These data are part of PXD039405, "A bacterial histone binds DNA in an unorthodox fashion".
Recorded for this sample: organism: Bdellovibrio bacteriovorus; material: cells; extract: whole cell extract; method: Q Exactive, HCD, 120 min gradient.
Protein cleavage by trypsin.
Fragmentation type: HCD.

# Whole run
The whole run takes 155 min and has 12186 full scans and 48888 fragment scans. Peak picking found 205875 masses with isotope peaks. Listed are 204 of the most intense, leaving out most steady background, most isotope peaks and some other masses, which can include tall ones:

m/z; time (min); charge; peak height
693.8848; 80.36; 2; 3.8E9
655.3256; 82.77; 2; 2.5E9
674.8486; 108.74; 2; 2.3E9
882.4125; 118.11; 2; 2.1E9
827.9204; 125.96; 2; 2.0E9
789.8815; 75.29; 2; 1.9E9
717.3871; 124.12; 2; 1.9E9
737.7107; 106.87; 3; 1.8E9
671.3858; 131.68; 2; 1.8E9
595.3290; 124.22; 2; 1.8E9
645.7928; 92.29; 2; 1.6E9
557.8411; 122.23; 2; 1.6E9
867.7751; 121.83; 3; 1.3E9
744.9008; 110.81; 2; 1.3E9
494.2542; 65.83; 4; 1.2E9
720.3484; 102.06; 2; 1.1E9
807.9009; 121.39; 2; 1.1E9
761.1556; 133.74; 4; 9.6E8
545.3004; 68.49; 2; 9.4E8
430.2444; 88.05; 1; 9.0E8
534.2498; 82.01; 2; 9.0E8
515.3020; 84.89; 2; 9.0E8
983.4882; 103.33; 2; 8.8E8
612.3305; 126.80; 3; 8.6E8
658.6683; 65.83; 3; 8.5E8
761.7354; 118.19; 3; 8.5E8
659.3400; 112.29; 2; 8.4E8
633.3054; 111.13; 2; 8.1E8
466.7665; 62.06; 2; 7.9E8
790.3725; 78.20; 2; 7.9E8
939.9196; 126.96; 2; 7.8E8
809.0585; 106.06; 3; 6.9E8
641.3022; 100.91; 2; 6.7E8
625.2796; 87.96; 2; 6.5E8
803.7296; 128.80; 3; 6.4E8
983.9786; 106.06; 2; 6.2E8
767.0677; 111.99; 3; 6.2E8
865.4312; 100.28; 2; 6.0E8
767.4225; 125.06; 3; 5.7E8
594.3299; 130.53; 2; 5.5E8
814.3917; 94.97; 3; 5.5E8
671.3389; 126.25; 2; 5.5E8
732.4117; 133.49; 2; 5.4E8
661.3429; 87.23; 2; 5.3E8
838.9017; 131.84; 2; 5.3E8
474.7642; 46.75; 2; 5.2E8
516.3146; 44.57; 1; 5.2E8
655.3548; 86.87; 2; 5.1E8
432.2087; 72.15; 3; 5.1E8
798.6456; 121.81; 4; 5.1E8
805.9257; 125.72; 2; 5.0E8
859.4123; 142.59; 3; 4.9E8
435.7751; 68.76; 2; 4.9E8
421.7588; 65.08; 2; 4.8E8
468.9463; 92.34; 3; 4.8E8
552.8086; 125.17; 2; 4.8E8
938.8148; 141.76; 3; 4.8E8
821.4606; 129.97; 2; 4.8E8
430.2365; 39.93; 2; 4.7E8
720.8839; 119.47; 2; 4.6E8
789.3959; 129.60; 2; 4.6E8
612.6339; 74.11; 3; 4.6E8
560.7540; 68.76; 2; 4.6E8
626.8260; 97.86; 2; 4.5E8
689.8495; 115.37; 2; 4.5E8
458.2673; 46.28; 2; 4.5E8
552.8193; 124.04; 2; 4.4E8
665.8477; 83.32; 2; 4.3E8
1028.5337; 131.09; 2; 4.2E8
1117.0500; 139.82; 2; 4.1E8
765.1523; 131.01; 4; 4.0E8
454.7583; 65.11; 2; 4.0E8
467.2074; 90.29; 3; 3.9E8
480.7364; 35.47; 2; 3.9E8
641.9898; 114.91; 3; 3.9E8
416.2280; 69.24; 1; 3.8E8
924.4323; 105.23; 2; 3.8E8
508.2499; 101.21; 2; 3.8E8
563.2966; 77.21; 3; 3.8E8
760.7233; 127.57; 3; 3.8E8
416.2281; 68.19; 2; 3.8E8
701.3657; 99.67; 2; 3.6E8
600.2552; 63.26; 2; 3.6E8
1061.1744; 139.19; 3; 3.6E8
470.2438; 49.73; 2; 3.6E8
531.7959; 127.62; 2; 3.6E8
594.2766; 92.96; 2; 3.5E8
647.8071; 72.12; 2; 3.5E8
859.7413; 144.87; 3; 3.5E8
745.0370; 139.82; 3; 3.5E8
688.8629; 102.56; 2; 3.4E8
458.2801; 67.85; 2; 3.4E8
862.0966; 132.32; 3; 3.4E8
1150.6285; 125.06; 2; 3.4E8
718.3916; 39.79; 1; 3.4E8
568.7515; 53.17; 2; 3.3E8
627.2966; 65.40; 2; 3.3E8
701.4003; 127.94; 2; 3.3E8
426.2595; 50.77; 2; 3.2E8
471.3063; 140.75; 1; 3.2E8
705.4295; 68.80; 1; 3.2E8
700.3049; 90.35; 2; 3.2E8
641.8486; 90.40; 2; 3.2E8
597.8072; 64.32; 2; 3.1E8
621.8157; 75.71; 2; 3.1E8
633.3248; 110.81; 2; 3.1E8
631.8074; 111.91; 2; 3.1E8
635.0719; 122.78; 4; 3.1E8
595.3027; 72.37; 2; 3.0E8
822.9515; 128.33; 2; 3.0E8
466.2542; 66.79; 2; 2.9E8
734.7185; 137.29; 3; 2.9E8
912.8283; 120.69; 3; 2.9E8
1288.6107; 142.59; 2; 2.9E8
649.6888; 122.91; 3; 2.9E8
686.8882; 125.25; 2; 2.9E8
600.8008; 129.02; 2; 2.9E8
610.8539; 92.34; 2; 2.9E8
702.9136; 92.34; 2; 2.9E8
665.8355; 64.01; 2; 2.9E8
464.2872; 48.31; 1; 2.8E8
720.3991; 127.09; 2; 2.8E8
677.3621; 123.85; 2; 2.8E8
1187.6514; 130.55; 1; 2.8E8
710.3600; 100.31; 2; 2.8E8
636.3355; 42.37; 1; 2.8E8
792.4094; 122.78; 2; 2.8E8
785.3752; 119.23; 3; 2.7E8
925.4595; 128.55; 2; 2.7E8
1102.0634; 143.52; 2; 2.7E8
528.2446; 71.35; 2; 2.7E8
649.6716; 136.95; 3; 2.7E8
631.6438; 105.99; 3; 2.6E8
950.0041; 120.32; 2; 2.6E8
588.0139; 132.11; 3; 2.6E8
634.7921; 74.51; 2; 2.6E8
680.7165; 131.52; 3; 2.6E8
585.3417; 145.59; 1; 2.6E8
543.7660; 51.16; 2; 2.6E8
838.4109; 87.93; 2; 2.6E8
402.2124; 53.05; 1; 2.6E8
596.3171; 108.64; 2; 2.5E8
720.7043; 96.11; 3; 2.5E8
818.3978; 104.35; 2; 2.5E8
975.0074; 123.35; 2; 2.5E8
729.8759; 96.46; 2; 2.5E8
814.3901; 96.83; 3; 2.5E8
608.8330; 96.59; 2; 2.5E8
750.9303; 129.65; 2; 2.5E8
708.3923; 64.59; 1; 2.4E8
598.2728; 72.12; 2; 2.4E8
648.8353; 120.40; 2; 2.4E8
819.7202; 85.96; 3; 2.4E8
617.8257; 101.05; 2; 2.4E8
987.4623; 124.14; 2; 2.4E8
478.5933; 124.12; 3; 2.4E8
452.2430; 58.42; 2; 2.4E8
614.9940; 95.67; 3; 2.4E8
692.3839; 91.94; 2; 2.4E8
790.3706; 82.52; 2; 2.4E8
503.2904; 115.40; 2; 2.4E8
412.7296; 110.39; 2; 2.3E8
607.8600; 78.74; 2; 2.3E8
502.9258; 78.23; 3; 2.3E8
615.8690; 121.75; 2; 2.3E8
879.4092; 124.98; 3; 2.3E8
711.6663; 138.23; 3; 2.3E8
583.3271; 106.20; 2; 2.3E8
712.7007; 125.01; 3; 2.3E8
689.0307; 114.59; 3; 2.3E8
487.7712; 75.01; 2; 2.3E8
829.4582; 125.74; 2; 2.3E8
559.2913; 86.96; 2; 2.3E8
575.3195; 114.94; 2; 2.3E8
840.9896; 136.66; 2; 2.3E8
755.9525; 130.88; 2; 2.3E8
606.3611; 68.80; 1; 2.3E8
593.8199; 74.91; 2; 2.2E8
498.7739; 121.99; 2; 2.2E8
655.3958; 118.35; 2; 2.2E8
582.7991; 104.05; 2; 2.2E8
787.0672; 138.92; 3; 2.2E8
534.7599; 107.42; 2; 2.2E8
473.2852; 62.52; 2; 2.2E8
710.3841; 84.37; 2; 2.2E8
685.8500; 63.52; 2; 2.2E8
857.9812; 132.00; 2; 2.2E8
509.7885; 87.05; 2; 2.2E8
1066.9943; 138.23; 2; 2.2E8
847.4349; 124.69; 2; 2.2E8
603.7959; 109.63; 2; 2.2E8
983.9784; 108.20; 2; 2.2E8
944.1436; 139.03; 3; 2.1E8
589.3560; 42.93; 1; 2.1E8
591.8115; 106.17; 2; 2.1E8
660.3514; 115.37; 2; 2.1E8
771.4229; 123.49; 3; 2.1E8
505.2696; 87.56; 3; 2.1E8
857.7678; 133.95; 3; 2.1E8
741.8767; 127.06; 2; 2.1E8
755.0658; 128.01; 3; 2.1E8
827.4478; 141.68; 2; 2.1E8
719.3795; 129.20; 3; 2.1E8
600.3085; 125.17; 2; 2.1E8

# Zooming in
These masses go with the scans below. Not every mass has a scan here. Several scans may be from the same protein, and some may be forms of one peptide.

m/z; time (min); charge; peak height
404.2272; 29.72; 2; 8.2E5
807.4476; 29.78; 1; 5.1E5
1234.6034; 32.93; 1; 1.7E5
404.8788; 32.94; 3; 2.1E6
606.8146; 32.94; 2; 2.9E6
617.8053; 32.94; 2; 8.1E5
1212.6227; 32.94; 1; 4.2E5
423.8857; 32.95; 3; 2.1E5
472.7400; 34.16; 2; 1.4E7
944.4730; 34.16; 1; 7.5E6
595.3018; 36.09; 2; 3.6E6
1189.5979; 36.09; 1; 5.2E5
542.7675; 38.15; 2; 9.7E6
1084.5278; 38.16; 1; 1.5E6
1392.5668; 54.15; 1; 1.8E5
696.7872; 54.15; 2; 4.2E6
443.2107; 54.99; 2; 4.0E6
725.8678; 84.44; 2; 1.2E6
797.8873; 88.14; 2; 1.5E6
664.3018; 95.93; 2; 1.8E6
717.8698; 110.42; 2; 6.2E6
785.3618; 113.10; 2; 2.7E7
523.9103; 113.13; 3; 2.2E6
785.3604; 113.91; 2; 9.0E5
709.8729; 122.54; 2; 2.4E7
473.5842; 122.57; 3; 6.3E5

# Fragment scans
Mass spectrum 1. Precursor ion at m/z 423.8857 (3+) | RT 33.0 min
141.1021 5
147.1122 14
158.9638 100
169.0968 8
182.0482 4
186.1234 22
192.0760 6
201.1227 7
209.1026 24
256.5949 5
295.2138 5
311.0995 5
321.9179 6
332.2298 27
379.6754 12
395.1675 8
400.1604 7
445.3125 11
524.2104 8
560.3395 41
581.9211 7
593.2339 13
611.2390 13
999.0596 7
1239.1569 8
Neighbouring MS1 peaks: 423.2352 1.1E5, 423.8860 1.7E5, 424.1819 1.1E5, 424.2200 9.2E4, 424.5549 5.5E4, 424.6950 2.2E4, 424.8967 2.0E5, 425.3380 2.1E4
Call: AHEGESVDIK[Carbamidomethyl]K
Conf.: 85%
Protein: Uncharacterized protein (Bd2227, Q6MKZ9)
Interpreted peaks:
141.1021 5 unassigned
147.1122 14 y1
158.9638 100 unassigned
169.0968 8 unassigned
182.0482 4 unassigned
186.1234 22 unassigned
192.0760 6 unassigned
201.1227 7 unassigned
209.1026 24 b2
256.5949 5 unassigned
295.2138 5 unassigned
311.0995 5 unassigned
321.9179 6 unassigned
332.2298 27 y2
379.6754 12 unassigned
395.1675 8 b4
400.1604 7 unassigned
445.3125 11 y3
524.2104 8 b5
560.3395 41 y4
581.9211 7 unassigned
593.2339 13 b6-H2O
611.2390 13 b6
999.0596 7 unassigned
1239.1569 8 unassigned

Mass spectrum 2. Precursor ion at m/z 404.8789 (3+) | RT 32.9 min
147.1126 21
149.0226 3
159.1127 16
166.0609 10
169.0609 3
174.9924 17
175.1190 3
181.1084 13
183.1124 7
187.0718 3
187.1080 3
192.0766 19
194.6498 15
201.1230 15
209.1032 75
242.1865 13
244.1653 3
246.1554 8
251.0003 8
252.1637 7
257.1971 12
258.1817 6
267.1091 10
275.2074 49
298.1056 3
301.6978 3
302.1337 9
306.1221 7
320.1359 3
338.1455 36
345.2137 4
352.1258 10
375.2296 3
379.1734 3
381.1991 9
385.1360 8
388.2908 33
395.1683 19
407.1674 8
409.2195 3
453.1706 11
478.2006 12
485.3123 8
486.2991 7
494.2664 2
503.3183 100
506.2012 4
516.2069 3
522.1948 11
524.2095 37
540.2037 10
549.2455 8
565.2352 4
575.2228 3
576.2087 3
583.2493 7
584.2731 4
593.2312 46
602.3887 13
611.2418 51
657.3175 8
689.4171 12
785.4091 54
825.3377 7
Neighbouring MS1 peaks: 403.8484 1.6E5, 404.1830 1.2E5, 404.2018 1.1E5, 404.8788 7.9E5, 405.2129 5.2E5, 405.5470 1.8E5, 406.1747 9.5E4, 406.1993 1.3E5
Compared with scan 1, the neutral mass is about 57.02 Da lighter. Shared peaks include that scan's b2, b4, b5, b6 and y1. Moved by the same mass: that scan's y2 to 275.2074, y3 to 388.2908, y4 to 503.3183.
Call: AHEGESVDIKK
Conf.: 99%
Protein: Uncharacterized protein (Bd2227, Q6MKZ9)
Interpreted peaks:
147.1126 21 y1
149.0226 3 unassigned
159.1127 16 SV-CO internal
166.0609 10 unassigned
169.0609 3 EG-H2O internal
174.9924 17 unassigned
175.1190 3 unassigned
181.1084 13 a2
183.1124 7 unassigned
187.0718 3 EG internal
187.1080 3 SV internal
192.0766 19 unassigned
194.6498 15 y3^2
201.1230 15 unassigned
209.1032 75 b2
242.1865 13 IK internal
244.1653 3 unassigned
246.1554 8 unassigned
251.0003 8 unassigned
252.1637 7 y4^2
257.1971 12 y2-H2O
258.1817 6 y2-NH3
267.1091 10 HE internal
275.2074 49 y2
298.1056 3 unassigned
301.6978 3 y5^2
302.1337 9 SVD internal
306.1221 7 b6^2
320.1359 3 b3-H2O
338.1455 36 b3
345.2137 4 y6^2
352.1258 10 unassigned
375.2296 3 unassigned
379.1734 3 unassigned
381.1991 9 y10^3
385.1360 8 unassigned
388.2908 33 y3
395.1683 19 b4
407.1674 8 unassigned
409.2195 3 unassigned
453.1706 11 HEGE internal
478.2006 12 unassigned
485.3123 8 y4-H2O
486.2991 7 unassigned
494.2664 2 unassigned
503.3183 100 y4
506.2012 4 b5-H2O
516.2069 3 unassigned
522.1948 11 unassigned
524.2095 37 b5
540.2037 10 unassigned
549.2455 8 unassigned
565.2352 4 unassigned
575.2228 3 unassigned
576.2087 3 unassigned
583.2493 7 a6
584.2731 4 unassigned
593.2312 46 b6-H2O
602.3887 13 y5
611.2418 51 b6
657.3175 8 unassigned
689.4171 12 y6
785.4091 54 unassigned
825.3377 7 b8

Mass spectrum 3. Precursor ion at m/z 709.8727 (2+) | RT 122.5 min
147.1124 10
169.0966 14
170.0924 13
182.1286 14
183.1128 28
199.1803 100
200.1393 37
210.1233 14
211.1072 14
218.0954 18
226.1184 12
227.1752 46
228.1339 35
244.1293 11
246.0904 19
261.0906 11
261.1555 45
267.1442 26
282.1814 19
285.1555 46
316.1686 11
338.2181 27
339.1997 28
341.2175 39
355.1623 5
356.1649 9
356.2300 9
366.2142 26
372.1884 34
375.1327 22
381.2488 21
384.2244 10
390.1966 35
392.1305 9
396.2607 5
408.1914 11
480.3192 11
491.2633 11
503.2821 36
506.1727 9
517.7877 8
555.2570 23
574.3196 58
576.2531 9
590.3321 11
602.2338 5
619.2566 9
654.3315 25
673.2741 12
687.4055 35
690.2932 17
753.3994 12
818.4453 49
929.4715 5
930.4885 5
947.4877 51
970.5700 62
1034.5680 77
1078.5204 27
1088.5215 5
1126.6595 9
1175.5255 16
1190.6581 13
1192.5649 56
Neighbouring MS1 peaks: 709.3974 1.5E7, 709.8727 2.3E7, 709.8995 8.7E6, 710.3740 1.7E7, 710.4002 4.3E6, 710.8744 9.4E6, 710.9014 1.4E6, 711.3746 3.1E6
Call: LLNMEMLAIENK
Conf.: 99%
Protein: Uncharacterized protein (Bd2227, Q6MKZ9)
Interpreted peaks:
147.1124 10 y1
169.0966 14 unassigned
170.0924 13 unassigned
182.1286 14 unassigned
183.1128 28 unassigned
199.1803 100 a2
200.1393 37 unassigned
210.1233 14 unassigned
211.1072 14 unassigned
218.0954 18 NM-CO internal
226.1184 12 unassigned
227.1752 46 b2
228.1339 35 unassigned
244.1293 11 y2-NH3
246.0904 19 NM internal
261.0906 11 ME internal
261.1555 45 y2
267.1442 26 unassigned
282.1814 19 unassigned
285.1555 46 unassigned
316.1686 11 MLA internal
338.2181 27 unassigned
339.1997 28 unassigned
341.2175 39 b3
355.1623 5 unassigned
356.1649 9 unassigned
356.2300 9 unassigned
366.2142 26 unassigned
372.1884 34 y3-H2O
375.1327 22 NME internal
381.2488 21 unassigned
384.2244 10 unassigned
390.1966 35 y3
392.1305 9 MEM internal
396.2607 5 unassigned
408.1914 11 unassigned
480.3192 11 unassigned
491.2633 11 unassigned
503.2821 36 y4
506.1727 9 NMEM internal
517.7877 8 unassigned
555.2570 23 unassigned
574.3196 58 y5
576.2531 9 unassigned
590.3321 11 unassigned
602.2338 5 unassigned
619.2566 9 unassigned
654.3315 25 unassigned
673.2741 12 unassigned
687.4055 35 y6
690.2932 17 unassigned
753.3994 12 unassigned
818.4453 49 y7
929.4715 5 y8-H2O
930.4885 5 unassigned
947.4877 51 y8
970.5700 62 unassigned
1034.5680 77 unassigned
1078.5204 27 y9
1088.5215 5 unassigned
1126.6595 9 unassigned
1175.5255 16 unassigned
1190.6581 13 unassigned
1192.5649 56 y10
Another precursor seems to contribute: QVGVPALVVFM[Oxidation]NK/2 at m/z 709.40, with 228.1339 (b2), 285.1555 (b3), 384.2244 (b4), 408.1914 (y3), 555.2570 (y4), 654.3315 (y5), 753.3994 (y6), 1034.5680 (y9), 1190.6581 (y11)

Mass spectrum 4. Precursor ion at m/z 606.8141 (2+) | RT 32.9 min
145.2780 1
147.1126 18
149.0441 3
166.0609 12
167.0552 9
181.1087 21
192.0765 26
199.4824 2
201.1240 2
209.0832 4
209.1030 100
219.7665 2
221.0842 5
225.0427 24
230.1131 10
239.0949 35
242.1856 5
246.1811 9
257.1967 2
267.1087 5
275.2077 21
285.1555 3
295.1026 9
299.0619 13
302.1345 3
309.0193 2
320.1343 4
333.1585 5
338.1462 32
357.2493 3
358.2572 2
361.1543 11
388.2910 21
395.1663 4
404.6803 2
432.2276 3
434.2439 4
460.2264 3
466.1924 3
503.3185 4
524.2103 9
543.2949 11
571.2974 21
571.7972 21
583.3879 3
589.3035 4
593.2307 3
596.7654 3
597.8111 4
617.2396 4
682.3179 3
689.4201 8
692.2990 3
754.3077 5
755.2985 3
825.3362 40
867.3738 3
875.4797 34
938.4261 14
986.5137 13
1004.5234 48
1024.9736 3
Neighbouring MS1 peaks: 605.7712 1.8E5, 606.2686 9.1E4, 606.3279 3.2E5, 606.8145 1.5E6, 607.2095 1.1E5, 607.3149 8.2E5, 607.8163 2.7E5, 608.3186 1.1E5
The same neutral mass as scan 2, at another charge and at about the same time. Recurring here: that scan's b4, b5, b8, y1, y2, y3, y4 and y6.
Call: AHEGESVDIKK
Conf.: 99%
Protein: Uncharacterized protein (Bd2227, Q6MKZ9)
Interpreted peaks:
145.2780 1 unassigned
147.1126 18 y1
149.0441 3 unassigned
166.0609 12 unassigned
167.0552 9 unassigned
181.1087 21 a2
192.0765 26 unassigned
199.4824 2 unassigned
201.1240 2 unassigned
209.0832 4 unassigned
209.1030 100 b2
219.7665 2 unassigned
221.0842 5 unassigned
225.0427 24 unassigned
230.1131 10 unassigned
239.0949 35 unassigned
242.1856 5 IK internal
246.1811 9 unassigned
257.1967 2 y2-H2O
267.1087 5 HE internal
275.2077 21 y2
285.1555 3 unassigned
295.1026 9 unassigned
299.0619 13 unassigned
302.1345 3 SVD internal
309.0193 2 unassigned
320.1343 4 b3-H2O
333.1585 5 unassigned
338.1462 32 b3
357.2493 3 unassigned
358.2572 2 unassigned
361.1543 11 unassigned
388.2910 21 y3
395.1663 4 b4
404.6803 2 unassigned
432.2276 3 unassigned
434.2439 4 unassigned
460.2264 3 unassigned
466.1924 3 unassigned
503.3185 4 y4
524.2103 9 b5
543.2949 11 unassigned
571.2974 21 y10^2
571.7972 21 y10^2 iso1
583.3879 3 unassigned
589.3035 4 unassigned
593.2307 3 b6-H2O
596.7654 3 unassigned
597.8111 4 parent-H2O^2
617.2396 4 unassigned
682.3179 3 unassigned
689.4201 8 y6
692.2990 3 b7-H2O
754.3077 5 unassigned
755.2985 3 unassigned
825.3362 40 b8
867.3738 3 unassigned
875.4797 34 y8
938.4261 14 b9
986.5137 13 y9-H2O
1004.5234 48 y9
1024.9736 3 unassigned

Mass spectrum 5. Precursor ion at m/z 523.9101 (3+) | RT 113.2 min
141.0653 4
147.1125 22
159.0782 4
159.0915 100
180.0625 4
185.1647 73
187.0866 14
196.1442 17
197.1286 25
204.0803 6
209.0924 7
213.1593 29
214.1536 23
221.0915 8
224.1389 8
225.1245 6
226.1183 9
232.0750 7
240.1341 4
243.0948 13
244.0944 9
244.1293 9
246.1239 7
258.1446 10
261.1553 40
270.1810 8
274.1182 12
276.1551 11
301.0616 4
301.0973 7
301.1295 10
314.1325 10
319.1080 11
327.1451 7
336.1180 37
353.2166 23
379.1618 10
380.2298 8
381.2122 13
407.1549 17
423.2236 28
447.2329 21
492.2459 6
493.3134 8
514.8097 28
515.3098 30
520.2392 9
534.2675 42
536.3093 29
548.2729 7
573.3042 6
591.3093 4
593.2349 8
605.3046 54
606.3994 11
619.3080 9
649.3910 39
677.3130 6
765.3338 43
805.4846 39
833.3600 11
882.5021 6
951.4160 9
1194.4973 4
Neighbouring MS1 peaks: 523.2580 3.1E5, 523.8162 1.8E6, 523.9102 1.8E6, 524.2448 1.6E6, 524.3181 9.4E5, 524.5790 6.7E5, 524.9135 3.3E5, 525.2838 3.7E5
Call: LVYGDAWC[Carbamidomethyl]ASWNK
Conf.: 99%
Protein: High-potential iron-sulfur protein (Bd1802, Q6MM43)
Interpreted peaks:
141.0653 4 unassigned
147.1125 22 y1
159.0782 4 unassigned
159.0915 100 immonium W
180.0625 4 unassigned
185.1647 73 a2
187.0866 14 unassigned
196.1442 17 unassigned
197.1286 25 unassigned
204.0803 6 C[Carbamidomethyl]A-CO internal
209.0924 7 unassigned
213.1593 29 b2
214.1536 23 unassigned
221.0915 8 YG internal
224.1389 8 unassigned
225.1245 6 unassigned
226.1183 9 unassigned
232.0750 7 C[Carbamidomethyl]A internal
240.1341 4 unassigned
243.0948 13 unassigned
244.0944 9 GDA internal
244.1293 9 y2-NH3
246.1239 7 SW-CO internal
258.1446 10 unassigned
261.1553 40 y2
270.1810 8 unassigned
274.1182 12 SW internal
276.1551 11 unassigned
301.0616 4 unassigned
301.0973 7 C[Carbamidomethyl]AS-H2O internal
301.1295 10 WN internal
314.1325 10 unassigned
319.1080 11 C[Carbamidomethyl]AS internal
327.1451 7 unassigned
336.1180 37 YGD internal
353.2166 23 unassigned
379.1618 10 unassigned
380.2298 8 unassigned
381.2122 13 unassigned
407.1549 17 YGDA internal
423.2236 28 unassigned
447.2329 21 y3
492.2459 6 unassigned
493.3134 8 unassigned
514.8097 28 unassigned
515.3098 30 unassigned
520.2392 9 unassigned
534.2675 42 y4
536.3093 29 unassigned
548.2729 7 b5
573.3042 6 unassigned
591.3093 4 a6
593.2349 8 unassigned
605.3046 54 y5
606.3994 11 unassigned
619.3080 9 b6
649.3910 39 unassigned
677.3130 6 unassigned
765.3338 43 y6
805.4846 39 unassigned
833.3600 11 unassigned
882.5021 6 unassigned
951.4160 9 y7
1194.4973 4 y10
Another precursor seems to contribute: QLGVILFEK/2 at m/z 523.82, with 276.1551 (y2), 423.2236 (y3), 536.3093 (y4), 649.3910 (y5), 805.4846 (y7)

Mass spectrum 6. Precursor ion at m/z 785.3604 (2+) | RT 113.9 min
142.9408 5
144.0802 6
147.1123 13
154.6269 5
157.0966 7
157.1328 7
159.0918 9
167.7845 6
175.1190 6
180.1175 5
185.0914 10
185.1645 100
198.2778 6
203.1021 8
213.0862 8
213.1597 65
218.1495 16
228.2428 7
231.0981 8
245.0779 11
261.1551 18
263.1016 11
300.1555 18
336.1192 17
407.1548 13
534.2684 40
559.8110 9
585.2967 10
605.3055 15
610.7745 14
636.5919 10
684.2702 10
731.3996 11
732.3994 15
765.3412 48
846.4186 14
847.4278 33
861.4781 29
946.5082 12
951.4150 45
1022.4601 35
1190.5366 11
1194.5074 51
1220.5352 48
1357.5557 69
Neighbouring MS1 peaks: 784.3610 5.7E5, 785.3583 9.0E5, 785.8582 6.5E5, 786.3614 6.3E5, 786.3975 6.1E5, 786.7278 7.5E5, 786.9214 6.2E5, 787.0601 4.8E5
The same neutral mass as scan 5, at another charge. The peaks in common include scan 5's b2, y1, y2, y4, y5, y6, y7 and y10.
Call: LVYGDAWC[Carbamidomethyl]ASWNK
Conf.: 99%
Protein: High-potential iron-sulfur protein (Bd1802, Q6MM43)
Interpreted peaks:
142.9408 5 unassigned
144.0802 6 unassigned
147.1123 13 y1
154.6269 5 unassigned
157.0966 7 unassigned
157.1328 7 unassigned
159.0918 9 immonium W
167.7845 6 unassigned
175.1190 6 unassigned
180.1175 5 unassigned
185.0914 10 unassigned
185.1645 100 a2
198.2778 6 unassigned
203.1021 8 unassigned
213.0862 8 unassigned
213.1597 65 b2
218.1495 16 unassigned
228.2428 7 unassigned
231.0981 8 unassigned
245.0779 11 unassigned
261.1551 18 y2
263.1016 11 unassigned
300.1555 18 unassigned
336.1192 17 YGD internal
407.1548 13 YGDA internal
534.2684 40 y4
559.8110 9 unassigned
585.2967 10 unassigned
605.3055 15 y5
610.7745 14 unassigned
636.5919 10 unassigned
684.2702 10 unassigned
731.3996 11 unassigned
732.3994 15 unassigned
765.3412 48 y6
846.4186 14 unassigned
847.4278 33 unassigned
861.4781 29 unassigned
946.5082 12 unassigned
951.4150 45 y7
1022.4601 35 y8
1190.5366 11 unassigned
1194.5074 51 y10
1220.5352 48 unassigned
1357.5557 69 y11

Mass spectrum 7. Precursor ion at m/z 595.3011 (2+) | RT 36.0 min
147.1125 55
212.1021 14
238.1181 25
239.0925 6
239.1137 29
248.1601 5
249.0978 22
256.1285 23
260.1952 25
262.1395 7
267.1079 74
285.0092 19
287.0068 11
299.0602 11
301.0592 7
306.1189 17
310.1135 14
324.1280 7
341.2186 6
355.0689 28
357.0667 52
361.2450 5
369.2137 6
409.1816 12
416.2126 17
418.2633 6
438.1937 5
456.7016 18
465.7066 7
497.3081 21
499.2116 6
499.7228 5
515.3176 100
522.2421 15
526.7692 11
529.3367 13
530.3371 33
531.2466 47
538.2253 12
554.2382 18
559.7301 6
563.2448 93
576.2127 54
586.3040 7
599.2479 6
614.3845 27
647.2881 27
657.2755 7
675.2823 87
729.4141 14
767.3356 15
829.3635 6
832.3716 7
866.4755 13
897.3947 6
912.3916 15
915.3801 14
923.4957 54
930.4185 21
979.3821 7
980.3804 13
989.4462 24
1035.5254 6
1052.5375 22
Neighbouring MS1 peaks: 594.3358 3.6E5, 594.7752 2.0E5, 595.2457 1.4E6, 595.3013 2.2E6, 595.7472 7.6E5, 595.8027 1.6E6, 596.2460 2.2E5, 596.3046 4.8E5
Call: HEGHDVPGTLK
Conf.: 99%
Protein: Uncharacterized protein (Bd2227, Q6MKZ9)
Interpreted peaks:
147.1125 55 y1
212.1021 14 unassigned
238.1181 25 PGT-H2O internal
239.0925 6 unassigned
239.1137 29 a2
248.1601 5 unassigned
249.0978 22 b2-H2O
256.1285 23 PGT internal
260.1952 25 y2
262.1395 7 unassigned
267.1079 74 b2
285.0092 19 unassigned
287.0068 11 unassigned
299.0602 11 unassigned
301.0592 7 unassigned
306.1189 17 b3-H2O
310.1135 14 GHD internal
324.1280 7 b3
341.2186 6 unassigned
355.0689 28 unassigned
357.0667 52 unassigned
361.2450 5 y3
369.2137 6 PGTL internal
409.1816 12 GHDV internal
416.2126 17 unassigned
418.2633 6 y4
438.1937 5 unassigned
456.7016 18 b9-H2O^2
465.7066 7 b9^2
497.3081 21 y5-H2O
499.2116 6 unassigned
499.7228 5 unassigned
515.3176 100 y5
522.2421 15 b10^2
526.7692 11 y10^2
529.3367 13 unassigned
530.3371 33 unassigned
531.2466 47 unassigned
538.2253 12 unassigned
554.2382 18 unassigned
559.7301 6 unassigned
563.2448 93 unassigned
576.2127 54 b5
586.3040 7 parent-H2O^2
599.2479 6 unassigned
614.3845 27 y6
647.2881 27 a6
657.2755 7 b6-H2O
675.2823 87 b6
729.4141 14 y7
767.3356 15 unassigned
829.3635 6 b8
832.3716 7 unassigned
866.4755 13 y8
897.3947 6 unassigned
912.3916 15 b9-H2O
915.3801 14 unassigned
923.4957 54 y9
930.4185 21 b9
979.3821 7 unassigned
980.3804 13 unassigned
989.4462 24 unassigned
1035.5254 6 y10-NH3
1052.5375 22 y10

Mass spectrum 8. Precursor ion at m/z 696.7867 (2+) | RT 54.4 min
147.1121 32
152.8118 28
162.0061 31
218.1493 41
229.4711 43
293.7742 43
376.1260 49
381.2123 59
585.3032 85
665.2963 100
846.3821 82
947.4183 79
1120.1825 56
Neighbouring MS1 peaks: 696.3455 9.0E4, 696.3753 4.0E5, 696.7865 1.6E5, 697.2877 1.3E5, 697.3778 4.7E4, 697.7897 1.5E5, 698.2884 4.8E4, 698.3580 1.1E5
Call: GNNC[Carbamidomethyl]TTC[Carbamidomethyl]GFYAK
Conf.: 99%
Protein: High-potential iron-sulfur protein (Bd1802, Q6MM43)
Interpreted peaks:
147.1121 32 y1
152.8118 28 unassigned
162.0061 31 unassigned
218.1493 41 y2
229.4711 43 unassigned
293.7742 43 unassigned
376.1260 49 NC[Carbamidomethyl]T internal
381.2123 59 y3
585.3032 85 y5
665.2963 100 unassigned
846.3821 82 y7
947.4183 79 y8
1120.1825 56 unassigned

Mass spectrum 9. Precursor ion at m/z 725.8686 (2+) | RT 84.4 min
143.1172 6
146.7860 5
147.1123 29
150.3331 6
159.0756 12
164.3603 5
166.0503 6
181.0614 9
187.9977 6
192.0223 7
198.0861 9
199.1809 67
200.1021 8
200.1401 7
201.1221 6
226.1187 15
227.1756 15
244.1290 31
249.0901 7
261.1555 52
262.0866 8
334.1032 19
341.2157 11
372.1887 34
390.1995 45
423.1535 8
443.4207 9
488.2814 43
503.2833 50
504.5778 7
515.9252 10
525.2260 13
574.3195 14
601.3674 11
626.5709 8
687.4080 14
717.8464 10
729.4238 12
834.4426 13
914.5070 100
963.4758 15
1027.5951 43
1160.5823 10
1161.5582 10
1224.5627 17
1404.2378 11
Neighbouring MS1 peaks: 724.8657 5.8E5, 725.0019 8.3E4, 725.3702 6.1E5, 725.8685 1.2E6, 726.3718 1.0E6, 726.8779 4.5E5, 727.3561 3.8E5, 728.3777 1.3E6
Relative to scan 3, this peptide measures about 31.99 Da heavier. The peaks in common include scan 3's b2, b3, y1, y2, y3, y4, y5 and y6. Moved by the same mass: that scan's y10 to 1224.5627.
Call: LLNM[Oxidation]EM[Oxidation]LAIENK
Conf.: 99%
Protein: Uncharacterized protein (Bd2227, Q6MKZ9)
Interpreted peaks:
143.1172 6 unassigned
146.7860 5 unassigned
147.1123 29 y1
150.3331 6 unassigned
159.0756 12 unassigned
164.3603 5 unassigned
166.0503 6 unassigned
181.0614 9 unassigned
187.9977 6 unassigned
192.0223 7 unassigned
198.0861 9 unassigned
199.1809 67 a2
200.1021 8 unassigned
200.1401 7 unassigned
201.1221 6 unassigned
226.1187 15 unassigned
227.1756 15 b2
244.1290 31 y2-NH3
249.0901 7 unassigned
261.1555 52 y2
262.0866 8 NM[Oxidation] internal
334.1032 19 unassigned
341.2157 11 b3
372.1887 34 y3-H2O
390.1995 45 y3
423.1535 8 unassigned
443.4207 9 unassigned
488.2814 43 unassigned
503.2833 50 y4
504.5778 7 unassigned
515.9252 10 unassigned
525.2260 13 unassigned
574.3195 14 y5
601.3674 11 unassigned
626.5709 8 unassigned
687.4080 14 y6
717.8464 10 unassigned
729.4238 12 unassigned
834.4426 13 y7
914.5070 100 unassigned
963.4758 15 y8
1027.5951 43 unassigned
1160.5823 10 unassigned
1161.5582 10 unassigned
1224.5627 17 y10
1404.2378 11 unassigned

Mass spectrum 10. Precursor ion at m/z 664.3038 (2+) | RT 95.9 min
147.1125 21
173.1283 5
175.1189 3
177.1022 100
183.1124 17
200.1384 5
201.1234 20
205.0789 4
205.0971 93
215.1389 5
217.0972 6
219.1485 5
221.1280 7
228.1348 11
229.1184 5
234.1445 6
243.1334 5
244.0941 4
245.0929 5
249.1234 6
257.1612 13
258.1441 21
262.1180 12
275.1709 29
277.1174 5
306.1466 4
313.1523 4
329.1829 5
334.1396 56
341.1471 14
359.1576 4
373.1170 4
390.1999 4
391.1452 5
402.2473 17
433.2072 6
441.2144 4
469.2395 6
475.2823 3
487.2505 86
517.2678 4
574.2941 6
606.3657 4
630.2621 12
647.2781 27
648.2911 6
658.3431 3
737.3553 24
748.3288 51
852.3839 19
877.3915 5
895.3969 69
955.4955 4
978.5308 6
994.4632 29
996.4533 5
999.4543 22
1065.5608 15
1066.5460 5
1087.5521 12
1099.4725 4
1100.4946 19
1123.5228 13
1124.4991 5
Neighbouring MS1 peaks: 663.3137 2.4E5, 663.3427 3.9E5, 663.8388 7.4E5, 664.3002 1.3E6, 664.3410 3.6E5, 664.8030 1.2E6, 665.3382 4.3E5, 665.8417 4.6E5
Call: GFEVFTC[Carbamidomethyl]PDQK
Conf.: 99%
Protein: NAD kinase (nadK, Q6MII5)
Interpreted peaks:
147.1125 21 y1
173.1283 5 unassigned
175.1189 3 unassigned
177.1022 100 a2
183.1124 17 unassigned
200.1384 5 unassigned
201.1234 20 EV-CO internal
205.0789 4 unassigned
205.0971 93 b2
215.1389 5 unassigned
217.0972 6 unassigned
219.1485 5 unassigned
221.1280 7 FT-CO internal
228.1348 11 unassigned
229.1184 5 EV internal
234.1445 6 unassigned
243.1334 5 unassigned
244.0941 4 DQ internal
245.0929 5 unassigned
249.1234 6 FT internal
257.1612 13 y2-H2O
258.1441 21 y2-NH3
262.1180 12 unassigned
275.1709 29 y2
277.1174 5 FE internal
306.1466 4 a3
313.1523 4 unassigned
329.1829 5 unassigned
334.1396 56 b3
341.1471 14 PDQ internal
359.1576 4 unassigned
373.1170 4 C[Carbamidomethyl]PD internal
390.1999 4 y3
391.1452 5 unassigned
402.2473 17 unassigned
433.2072 6 b4
441.2144 4 unassigned
469.2395 6 y4-H2O
475.2823 3 unassigned
487.2505 86 y4
517.2678 4 unassigned
574.2941 6 unassigned
606.3657 4 unassigned
630.2621 12 unassigned
647.2781 27 y5
648.2911 6 unassigned
658.3431 3 unassigned
737.3553 24 unassigned
748.3288 51 y6
852.3839 19 unassigned
877.3915 5 y7-H2O
895.3969 69 y7
955.4955 4 unassigned
978.5308 6 unassigned
994.4632 29 y8
996.4533 5 unassigned
999.4543 22 unassigned
1065.5608 15 unassigned
1066.5460 5 unassigned
1087.5521 12 unassigned
1099.4725 4 unassigned
1100.4946 19 unassigned
1123.5228 13 unassigned
1124.4991 5 unassigned

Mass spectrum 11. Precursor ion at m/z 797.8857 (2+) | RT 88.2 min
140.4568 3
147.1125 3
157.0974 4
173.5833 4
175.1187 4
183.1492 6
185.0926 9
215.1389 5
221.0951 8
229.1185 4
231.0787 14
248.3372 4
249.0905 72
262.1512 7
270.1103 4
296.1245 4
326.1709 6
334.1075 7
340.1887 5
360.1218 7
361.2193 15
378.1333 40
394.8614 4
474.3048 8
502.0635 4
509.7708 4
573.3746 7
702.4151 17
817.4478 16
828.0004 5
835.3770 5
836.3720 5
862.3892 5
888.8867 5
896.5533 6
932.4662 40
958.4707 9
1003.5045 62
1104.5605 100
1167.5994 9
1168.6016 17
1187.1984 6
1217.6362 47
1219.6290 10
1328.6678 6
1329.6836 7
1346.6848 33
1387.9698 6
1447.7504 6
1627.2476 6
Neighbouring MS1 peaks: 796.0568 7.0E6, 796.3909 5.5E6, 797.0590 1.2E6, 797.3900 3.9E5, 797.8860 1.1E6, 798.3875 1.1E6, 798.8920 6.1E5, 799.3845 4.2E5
Call: M[Oxidation]TELTADDEVIVSR
Conf.: 99%
Protein: NAD kinase (nadK, Q6MII5)
Interpreted peaks:
140.4568 3 unassigned
147.1125 3 unassigned
157.0974 4 unassigned
173.5833 4 unassigned
175.1187 4 y1
183.1492 6 unassigned
185.0926 9 b2-CH4SO
215.1389 5 LT internal
221.0951 8 a2
229.1185 4 EV internal
231.0787 14 b2-H2O
248.3372 4 unassigned
249.0905 72 b2
262.1512 7 y2
270.1103 4 unassigned
296.1245 4 unassigned
326.1709 6 unassigned
334.1075 7 unassigned
340.1887 5 unassigned
360.1218 7 b3-H2O
361.2193 15 y3
378.1333 40 b3
394.8614 4 unassigned
474.3048 8 y4
502.0635 4 unassigned
509.7708 4 unassigned
573.3746 7 y5
702.4151 17 y6
817.4478 16 y7
828.0004 5 unassigned
835.3770 5 unassigned
836.3720 5 unassigned
862.3892 5 unassigned
888.8867 5 unassigned
896.5533 6 unassigned
932.4662 40 y8
958.4707 9 unassigned
1003.5045 62 y9
1104.5605 100 y10
1167.5994 9 unassigned
1168.6016 17 unassigned
1187.1984 6 unassigned
1217.6362 47 y11
1219.6290 10 unassigned
1328.6678 6 y12-H2O
1329.6836 7 unassigned
1346.6848 33 y12
1387.9698 6 unassigned
1447.7504 6 unassigned
1627.2476 6 unassigned

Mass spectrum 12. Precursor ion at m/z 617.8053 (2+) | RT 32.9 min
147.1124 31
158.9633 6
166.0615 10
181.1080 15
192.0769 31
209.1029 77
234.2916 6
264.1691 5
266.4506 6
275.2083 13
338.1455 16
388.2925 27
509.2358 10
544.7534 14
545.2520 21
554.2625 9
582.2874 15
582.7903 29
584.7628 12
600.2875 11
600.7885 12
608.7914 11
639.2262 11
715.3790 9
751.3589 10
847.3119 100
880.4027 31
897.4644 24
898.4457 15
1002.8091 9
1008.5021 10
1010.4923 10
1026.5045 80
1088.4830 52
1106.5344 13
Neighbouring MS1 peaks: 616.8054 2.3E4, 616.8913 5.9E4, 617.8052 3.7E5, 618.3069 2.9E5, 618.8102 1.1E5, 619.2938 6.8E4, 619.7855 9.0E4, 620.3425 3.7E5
Against scan 2, the neutral mass is about 21.98 Da heavier. Recurring here: that scan's b2, b3, y1, y2 and y3. Moved by the same mass: scan 2's b8 to 847.3119.
Call: AHEGESVDIKK + a sodium ion in place of a proton (+21.982 Da) (site open)
Conf.: 90%
Protein: Uncharacterized protein (Bd2227, Q6MKZ9)
Interpreted peaks:
147.1124 31 y1
158.9633 6 unassigned
166.0615 10 unassigned
181.1080 15 a2
192.0769 31 unassigned
209.1029 77 b2
234.2916 6 unassigned
264.1691 5 unassigned
266.4506 6 unassigned
275.2083 13 y2
338.1455 16 b3
388.2925 27 y3
509.2358 10 unassigned
544.7534 14 b10^2
545.2520 21 unassigned
554.2625 9 unassigned
582.2874 15 y10^2
582.7903 29 unassigned
584.7628 12 unassigned
600.2875 11 unassigned
600.7885 12 unassigned
608.7914 11 parent-H2O^2
639.2262 11 unassigned
715.3790 9 unassigned
751.3589 10 unassigned
847.3119 100 b8
880.4027 31 unassigned
897.4644 24 y8
898.4457 15 unassigned
1002.8091 9 unassigned
1008.5021 10 y9-H2O
1010.4923 10 unassigned
1026.5045 80 y9
1088.4830 52 b10
1106.5344 13 unassigned

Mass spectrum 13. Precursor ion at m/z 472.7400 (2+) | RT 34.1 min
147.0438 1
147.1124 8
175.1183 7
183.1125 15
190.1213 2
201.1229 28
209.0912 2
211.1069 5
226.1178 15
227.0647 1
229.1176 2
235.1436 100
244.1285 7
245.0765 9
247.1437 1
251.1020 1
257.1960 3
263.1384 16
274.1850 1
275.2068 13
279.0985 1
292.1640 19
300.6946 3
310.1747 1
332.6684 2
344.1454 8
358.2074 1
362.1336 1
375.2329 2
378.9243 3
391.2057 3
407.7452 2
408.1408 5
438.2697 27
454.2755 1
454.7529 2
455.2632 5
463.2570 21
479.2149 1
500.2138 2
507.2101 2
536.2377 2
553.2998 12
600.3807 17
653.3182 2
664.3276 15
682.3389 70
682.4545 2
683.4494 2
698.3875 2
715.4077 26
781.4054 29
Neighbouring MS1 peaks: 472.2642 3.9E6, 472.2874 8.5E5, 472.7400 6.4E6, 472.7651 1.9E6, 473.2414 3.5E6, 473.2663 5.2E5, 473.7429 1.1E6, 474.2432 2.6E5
Call: YVEDYKK
Conf.: 99%
Protein: High-potential iron-sulfur protein (Bd1802, Q6MM43)
Interpreted peaks:
147.0438 1 unassigned
147.1124 8 y1
175.1183 7 unassigned
183.1125 15 unassigned
190.1213 2 unassigned
201.1229 28 unassigned
209.0912 2 unassigned
211.1069 5 unassigned
226.1178 15 unassigned
227.0647 1 ED-H2O internal
229.1176 2 unassigned
235.1436 100 a2
244.1285 7 unassigned
245.0765 9 ED internal
247.1437 1 unassigned
251.1020 1 DY-CO internal
257.1960 3 y2-H2O
263.1384 16 b2
274.1850 1 unassigned
275.2068 13 y2
279.0985 1 DY internal
292.1640 19 YK internal
300.6946 3 unassigned
310.1747 1 unassigned
332.6684 2 y5-H2O^2
344.1454 8 unassigned
358.2074 1 unassigned
362.1336 1 unassigned
375.2329 2 unassigned
378.9243 3 unassigned
391.2057 3 y6^2
407.7452 2 unassigned
408.1408 5 EDY internal
438.2697 27 y3
454.2755 1 unassigned
454.7529 2 unassigned
455.2632 5 unassigned
463.2570 21 unassigned
479.2149 1 a4
500.2138 2 unassigned
507.2101 2 b4
536.2377 2 EDYK internal
553.2998 12 y4
600.3807 17 unassigned
653.3182 2 unassigned
664.3276 15 y5-H2O
682.3389 70 y5
682.4545 2 unassigned
683.4494 2 unassigned
698.3875 2 unassigned
715.4077 26 unassigned
781.4054 29 y6
Another precursor seems to contribute: EVDKPTVR/2 at m/z 472.26, with 175.1183 (y1), 229.1176 (b2), 274.1850 (y2), 344.1454 (b3), 375.2329 (y3), 600.3807 (y5), 715.4077 (y6)

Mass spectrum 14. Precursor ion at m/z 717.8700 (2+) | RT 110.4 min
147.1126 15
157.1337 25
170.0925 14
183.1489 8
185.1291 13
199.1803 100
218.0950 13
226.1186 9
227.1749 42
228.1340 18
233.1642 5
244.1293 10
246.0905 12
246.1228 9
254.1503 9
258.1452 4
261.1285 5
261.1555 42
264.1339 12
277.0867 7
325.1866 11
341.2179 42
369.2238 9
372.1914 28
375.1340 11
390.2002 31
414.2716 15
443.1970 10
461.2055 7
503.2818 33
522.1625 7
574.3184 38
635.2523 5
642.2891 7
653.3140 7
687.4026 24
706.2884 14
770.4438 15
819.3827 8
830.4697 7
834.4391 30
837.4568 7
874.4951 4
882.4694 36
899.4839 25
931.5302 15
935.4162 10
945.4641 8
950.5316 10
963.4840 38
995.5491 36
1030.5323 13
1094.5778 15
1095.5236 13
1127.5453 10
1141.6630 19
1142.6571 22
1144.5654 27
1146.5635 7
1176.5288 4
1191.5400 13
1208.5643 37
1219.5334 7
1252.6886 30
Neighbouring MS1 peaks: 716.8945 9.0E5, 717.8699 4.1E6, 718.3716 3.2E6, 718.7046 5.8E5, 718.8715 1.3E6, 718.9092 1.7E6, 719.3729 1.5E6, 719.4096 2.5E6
Compared with scan 9, this peptide measures about 16.00 Da lighter. The peaks in common include scan 9's y1, y2, y3, y4, y5, y6, y7 and y8. Shifted by that mass: scan 9's y10 to 1208.5643.
Call: LLNMEM[Oxidation]LAIENK
Conf.: 99%
Protein: Uncharacterized protein (Bd2227, Q6MKZ9)
Interpreted peaks:
147.1126 15 y1
157.1337 25 LA-CO internal
170.0925 14 unassigned
183.1489 8 unassigned
185.1291 13 LA internal
199.1803 100 a2
218.0950 13 NM-CO internal
226.1186 9 unassigned
227.1749 42 b2
228.1340 18 LN internal
233.1642 5 unassigned
244.1293 10 y2-NH3
246.0905 12 NM internal
246.1228 9 unassigned
254.1503 9 unassigned
258.1452 4 unassigned
261.1285 5 M[Oxidation]L internal
261.1555 42 y2
264.1339 12 unassigned
277.0867 7 EM[Oxidation] internal
325.1866 11 unassigned
341.2179 42 b3
369.2238 9 unassigned
372.1914 28 y3-H2O
375.1340 11 NME internal
390.2002 31 y3
414.2716 15 unassigned
443.1970 10 unassigned
461.2055 7 EM[Oxidation]LA internal
503.2818 33 y4
522.1625 7 unassigned
574.3184 38 y5
635.2523 5 unassigned
642.2891 7 unassigned
653.3140 7 unassigned
687.4026 24 y6
706.2884 14 unassigned
770.4438 15 y7-CH4SO
819.3827 8 unassigned
830.4697 7 unassigned
834.4391 30 y7
837.4568 7 unassigned
874.4951 4 unassigned
882.4694 36 unassigned
899.4839 25 y8-CH4SO
931.5302 15 unassigned
935.4162 10 unassigned
945.4641 8 y8-H2O
950.5316 10 unassigned
963.4840 38 y8
995.5491 36 unassigned
1030.5323 13 unassigned
1094.5778 15 unassigned
1095.5236 13 unassigned
1127.5453 10 unassigned
1141.6630 19 unassigned
1142.6571 22 unassigned
1144.5654 27 y10-CH4SO
1146.5635 7 unassigned
1176.5288 4 unassigned
1191.5400 13 y10-NH3
1208.5643 37 y10
1219.5334 7 unassigned
1252.6886 30 unassigned

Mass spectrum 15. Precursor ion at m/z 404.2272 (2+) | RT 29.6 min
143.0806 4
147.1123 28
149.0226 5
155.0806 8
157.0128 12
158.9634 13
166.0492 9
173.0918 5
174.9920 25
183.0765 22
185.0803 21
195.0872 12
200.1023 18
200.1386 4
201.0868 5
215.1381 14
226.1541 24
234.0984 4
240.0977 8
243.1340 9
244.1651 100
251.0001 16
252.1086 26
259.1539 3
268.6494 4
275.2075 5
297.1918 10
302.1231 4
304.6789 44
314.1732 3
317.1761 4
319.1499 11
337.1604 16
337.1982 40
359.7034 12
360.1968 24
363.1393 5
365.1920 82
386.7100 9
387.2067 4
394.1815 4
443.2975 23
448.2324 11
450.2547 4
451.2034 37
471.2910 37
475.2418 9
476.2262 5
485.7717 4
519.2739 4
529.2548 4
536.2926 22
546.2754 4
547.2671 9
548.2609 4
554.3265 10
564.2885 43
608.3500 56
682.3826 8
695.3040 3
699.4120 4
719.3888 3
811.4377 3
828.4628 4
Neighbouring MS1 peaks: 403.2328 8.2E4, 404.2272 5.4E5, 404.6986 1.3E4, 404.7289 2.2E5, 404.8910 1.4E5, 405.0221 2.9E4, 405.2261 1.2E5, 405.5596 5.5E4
Call: AQHGGIPK
Conf.: 99%
Protein: Uncharacterized protein (Bd2227, Q6MKZ9)
Interpreted peaks:
143.0806 4 unassigned
147.1123 28 y1
149.0226 5 unassigned
155.0806 8 unassigned
157.0128 12 unassigned
158.9634 13 unassigned
166.0492 9 unassigned
173.0918 5 unassigned
174.9920 25 unassigned
183.0765 22 b2-NH3
185.0803 21 unassigned
195.0872 12 HG internal
200.1023 18 b2
200.1386 4 unassigned
201.0868 5 unassigned
215.1381 14 unassigned
226.1541 24 y2-H2O
234.0984 4 unassigned
240.0977 8 unassigned
243.1340 9 unassigned
244.1651 100 y2
251.0001 16 unassigned
252.1086 26 HGG internal
259.1539 3 unassigned
268.6494 4 unassigned
275.2075 5 unassigned
297.1918 10 unassigned
302.1231 4 unassigned
304.6789 44 y6^2
314.1732 3 unassigned
317.1761 4 unassigned
319.1499 11 b3-H2O
337.1604 16 b3
337.1982 40 unassigned
359.7034 12 unassigned
360.1968 24 y7-NH3^2
363.1393 5 unassigned
365.1920 82 HGGI internal
386.7100 9 unassigned
387.2067 4 unassigned
394.1815 4 b4
443.2975 23 unassigned
448.2324 11 unassigned
450.2547 4 unassigned
451.2034 37 b5
471.2910 37 y5
475.2418 9 unassigned
476.2262 5 unassigned
485.7717 4 unassigned
519.2739 4 unassigned
529.2548 4 unassigned
536.2926 22 a6
546.2754 4 b6-H2O
547.2671 9 unassigned
548.2609 4 unassigned
554.3265 10 unassigned
564.2885 43 b6
608.3500 56 y6
682.3826 8 unassigned
695.3040 3 unassigned
699.4120 4 unassigned
719.3888 3 unassigned
811.4377 3 unassigned
828.4628 4 unassigned

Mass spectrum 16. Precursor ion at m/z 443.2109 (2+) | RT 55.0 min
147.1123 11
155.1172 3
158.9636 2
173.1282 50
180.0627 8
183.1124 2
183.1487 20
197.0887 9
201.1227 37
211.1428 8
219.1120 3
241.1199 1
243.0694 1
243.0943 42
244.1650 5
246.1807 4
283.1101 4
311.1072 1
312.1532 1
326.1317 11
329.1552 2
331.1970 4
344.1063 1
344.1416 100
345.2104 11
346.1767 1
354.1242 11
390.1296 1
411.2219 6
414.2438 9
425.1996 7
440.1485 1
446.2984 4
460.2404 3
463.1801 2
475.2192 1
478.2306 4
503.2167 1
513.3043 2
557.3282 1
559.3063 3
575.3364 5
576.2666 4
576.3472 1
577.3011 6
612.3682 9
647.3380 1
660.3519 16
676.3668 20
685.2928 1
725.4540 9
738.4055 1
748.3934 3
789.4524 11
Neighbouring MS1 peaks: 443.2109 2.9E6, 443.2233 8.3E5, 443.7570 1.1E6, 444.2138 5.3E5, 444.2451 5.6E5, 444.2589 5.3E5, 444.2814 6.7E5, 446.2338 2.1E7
Call: none found

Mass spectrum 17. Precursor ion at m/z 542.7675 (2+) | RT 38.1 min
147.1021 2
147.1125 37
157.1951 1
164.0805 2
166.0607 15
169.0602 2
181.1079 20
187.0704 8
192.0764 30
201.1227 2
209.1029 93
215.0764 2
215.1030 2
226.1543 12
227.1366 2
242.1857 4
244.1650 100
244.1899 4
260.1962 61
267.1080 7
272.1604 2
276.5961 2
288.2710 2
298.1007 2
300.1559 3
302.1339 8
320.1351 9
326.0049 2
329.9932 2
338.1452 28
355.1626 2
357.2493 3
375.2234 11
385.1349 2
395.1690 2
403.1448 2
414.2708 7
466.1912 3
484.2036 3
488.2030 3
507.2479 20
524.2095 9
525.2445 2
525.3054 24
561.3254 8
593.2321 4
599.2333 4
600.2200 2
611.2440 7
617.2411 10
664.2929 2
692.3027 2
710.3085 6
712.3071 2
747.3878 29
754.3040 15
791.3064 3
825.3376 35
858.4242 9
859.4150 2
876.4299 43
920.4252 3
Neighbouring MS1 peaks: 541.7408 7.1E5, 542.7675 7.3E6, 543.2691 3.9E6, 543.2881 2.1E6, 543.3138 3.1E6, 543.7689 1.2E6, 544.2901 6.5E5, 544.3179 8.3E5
Against scan 4, the neutral mass is about 128.09 Da lighter. Shared peaks include that scan's b2, b3, b4, b5, b8 and y1. Shifted by that mass: that scan's y3 to 260.1962 (y2 here), y4 to 375.2234 (y3 here), y6 to 561.3254 (y5 here), y8 to 747.3878 (y7 here), y9 to 876.4299 (y8 here).
Call: AHEGESVDIK
Conf.: 99%
Protein: Uncharacterized protein (Bd2227, Q6MKZ9)
Interpreted peaks:
147.1021 2 unassigned
147.1125 37 y1
157.1951 1 unassigned
164.0805 2 unassigned
166.0607 15 unassigned
169.0602 2 EG-H2O internal
181.1079 20 a2
187.0704 8 EG internal
192.0764 30 unassigned
201.1227 2 unassigned
209.1029 93 b2
215.0764 2 unassigned
215.1030 2 VD internal
226.1543 12 unassigned
227.1366 2 unassigned
242.1857 4 y2-H2O
244.1650 100 unassigned
244.1899 4 unassigned
260.1962 61 y2
267.1080 7 HE internal
272.1604 2 y5-H2O^2
276.5961 2 unassigned
288.2710 2 unassigned
298.1007 2 unassigned
300.1559 3 unassigned
302.1339 8 SVD internal
320.1351 9 b3-H2O
326.0049 2 unassigned
329.9932 2 unassigned
338.1452 28 b3
355.1626 2 unassigned
357.2493 3 unassigned
375.2234 11 y3
385.1349 2 unassigned
395.1690 2 b4
403.1448 2 EGES internal
414.2708 7 unassigned
466.1912 3 unassigned
484.2036 3 unassigned
488.2030 3 unassigned
507.2479 20 y9^2
524.2095 9 b5
525.2445 2 unassigned
525.3054 24 unassigned
561.3254 8 y5
593.2321 4 b6-H2O
599.2333 4 unassigned
600.2200 2 unassigned
611.2440 7 b6
617.2411 10 unassigned
664.2929 2 unassigned
692.3027 2 b7-H2O
710.3085 6 b7
712.3071 2 unassigned
747.3878 29 y7
754.3040 15 unassigned
791.3064 3 unassigned
825.3376 35 b8
858.4242 9 y8-H2O
859.4150 2 unassigned
876.4299 43 y8
920.4252 3 unassigned

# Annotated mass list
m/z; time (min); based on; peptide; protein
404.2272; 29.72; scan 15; AQHGGIPK; Uncharacterized protein (Q6MKZ9)
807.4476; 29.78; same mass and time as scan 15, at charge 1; AQHGGIPK; Uncharacterized protein (Q6MKZ9)
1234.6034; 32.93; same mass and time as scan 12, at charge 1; AHEGESVDIKK plus a sodium ion in place of a proton (+21.982 Da), site not determined; Uncharacterized protein (Q6MKZ9)
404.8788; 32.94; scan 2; AHEGESVDIKK; Uncharacterized protein (Q6MKZ9)
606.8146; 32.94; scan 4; AHEGESVDIKK; Uncharacterized protein (Q6MKZ9)
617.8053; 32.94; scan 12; AHEGESVDIKK + a sodium ion in place of a proton (+21.982 Da) (site open); Uncharacterized protein (Q6MKZ9)
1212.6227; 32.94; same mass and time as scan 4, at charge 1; AHEGESVDIKK; Uncharacterized protein (Q6MKZ9)
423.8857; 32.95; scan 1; AHEGESVDIK[Carbamidomethyl]K; Uncharacterized protein (Q6MKZ9)
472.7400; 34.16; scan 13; YVEDYKK; High-potential iron-sulfur protein (Q6MM43)
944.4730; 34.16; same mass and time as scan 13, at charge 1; YVEDYKK; High-potential iron-sulfur protein (Q6MM43)
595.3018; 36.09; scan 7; HEGHDVPGTLK; Uncharacterized protein (Q6MKZ9)
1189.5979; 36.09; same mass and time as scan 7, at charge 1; HEGHDVPGTLK; Uncharacterized protein (Q6MKZ9)
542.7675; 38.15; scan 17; AHEGESVDIK; Uncharacterized protein (Q6MKZ9)
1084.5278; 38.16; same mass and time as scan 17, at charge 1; AHEGESVDIK; Uncharacterized protein (Q6MKZ9)
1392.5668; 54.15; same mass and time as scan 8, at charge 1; GNNC[Carbamidomethyl]TTC[Carbamidomethyl]GFYAK; High-potential iron-sulfur protein (Q6MM43)
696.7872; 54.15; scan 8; GNNC[Carbamidomethyl]TTC[Carbamidomethyl]GFYAK; High-potential iron-sulfur protein (Q6MM43)
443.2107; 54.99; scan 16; unknown; -
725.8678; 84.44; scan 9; LLNM[Oxidation]EM[Oxidation]LAIENK; Uncharacterized protein (Q6MKZ9)
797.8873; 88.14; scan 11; M[Oxidation]TELTADDEVIVSR; nadK
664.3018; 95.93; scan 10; GFEVFTC[Carbamidomethyl]PDQK; nadK
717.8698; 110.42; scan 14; LLNMEM[Oxidation]LAIENK; Uncharacterized protein (Q6MKZ9)
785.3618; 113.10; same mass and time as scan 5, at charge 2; LVYGDAWC[Carbamidomethyl]ASWNK; High-potential iron-sulfur protein (Q6MM43)
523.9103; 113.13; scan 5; LVYGDAWC[Carbamidomethyl]ASWNK; High-potential iron-sulfur protein (Q6MM43)
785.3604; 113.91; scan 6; LVYGDAWC[Carbamidomethyl]ASWNK; High-potential iron-sulfur protein (Q6MM43)
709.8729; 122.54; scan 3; LLNMEMLAIENK; Uncharacterized protein (Q6MKZ9)
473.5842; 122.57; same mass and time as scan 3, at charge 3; LLNMEMLAIENK; Uncharacterized protein (Q6MKZ9)

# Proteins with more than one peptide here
- Scans 1, 2, 3, 4, 7, 9, 12, 14, 15 and 17: 5 peptides of Uncharacterized protein (Bd2227, Q6MKZ9). These scans cover residues 23-41, 45-56 and 63-73 of its 132 residues.
- Scans 5, 6, 8 and 13: 3 peptides of High-potential iron-sulfur protein (Bd1802, Q6MM43). These scans cover residues 67-73, 79-90 and 109-121 of its 123 residues.
- Scans 10 and 11: 2 peptides of NAD kinase (nadK, Q6MII5). These scans cover residues 49-59 and 261-274 of its 303 residues.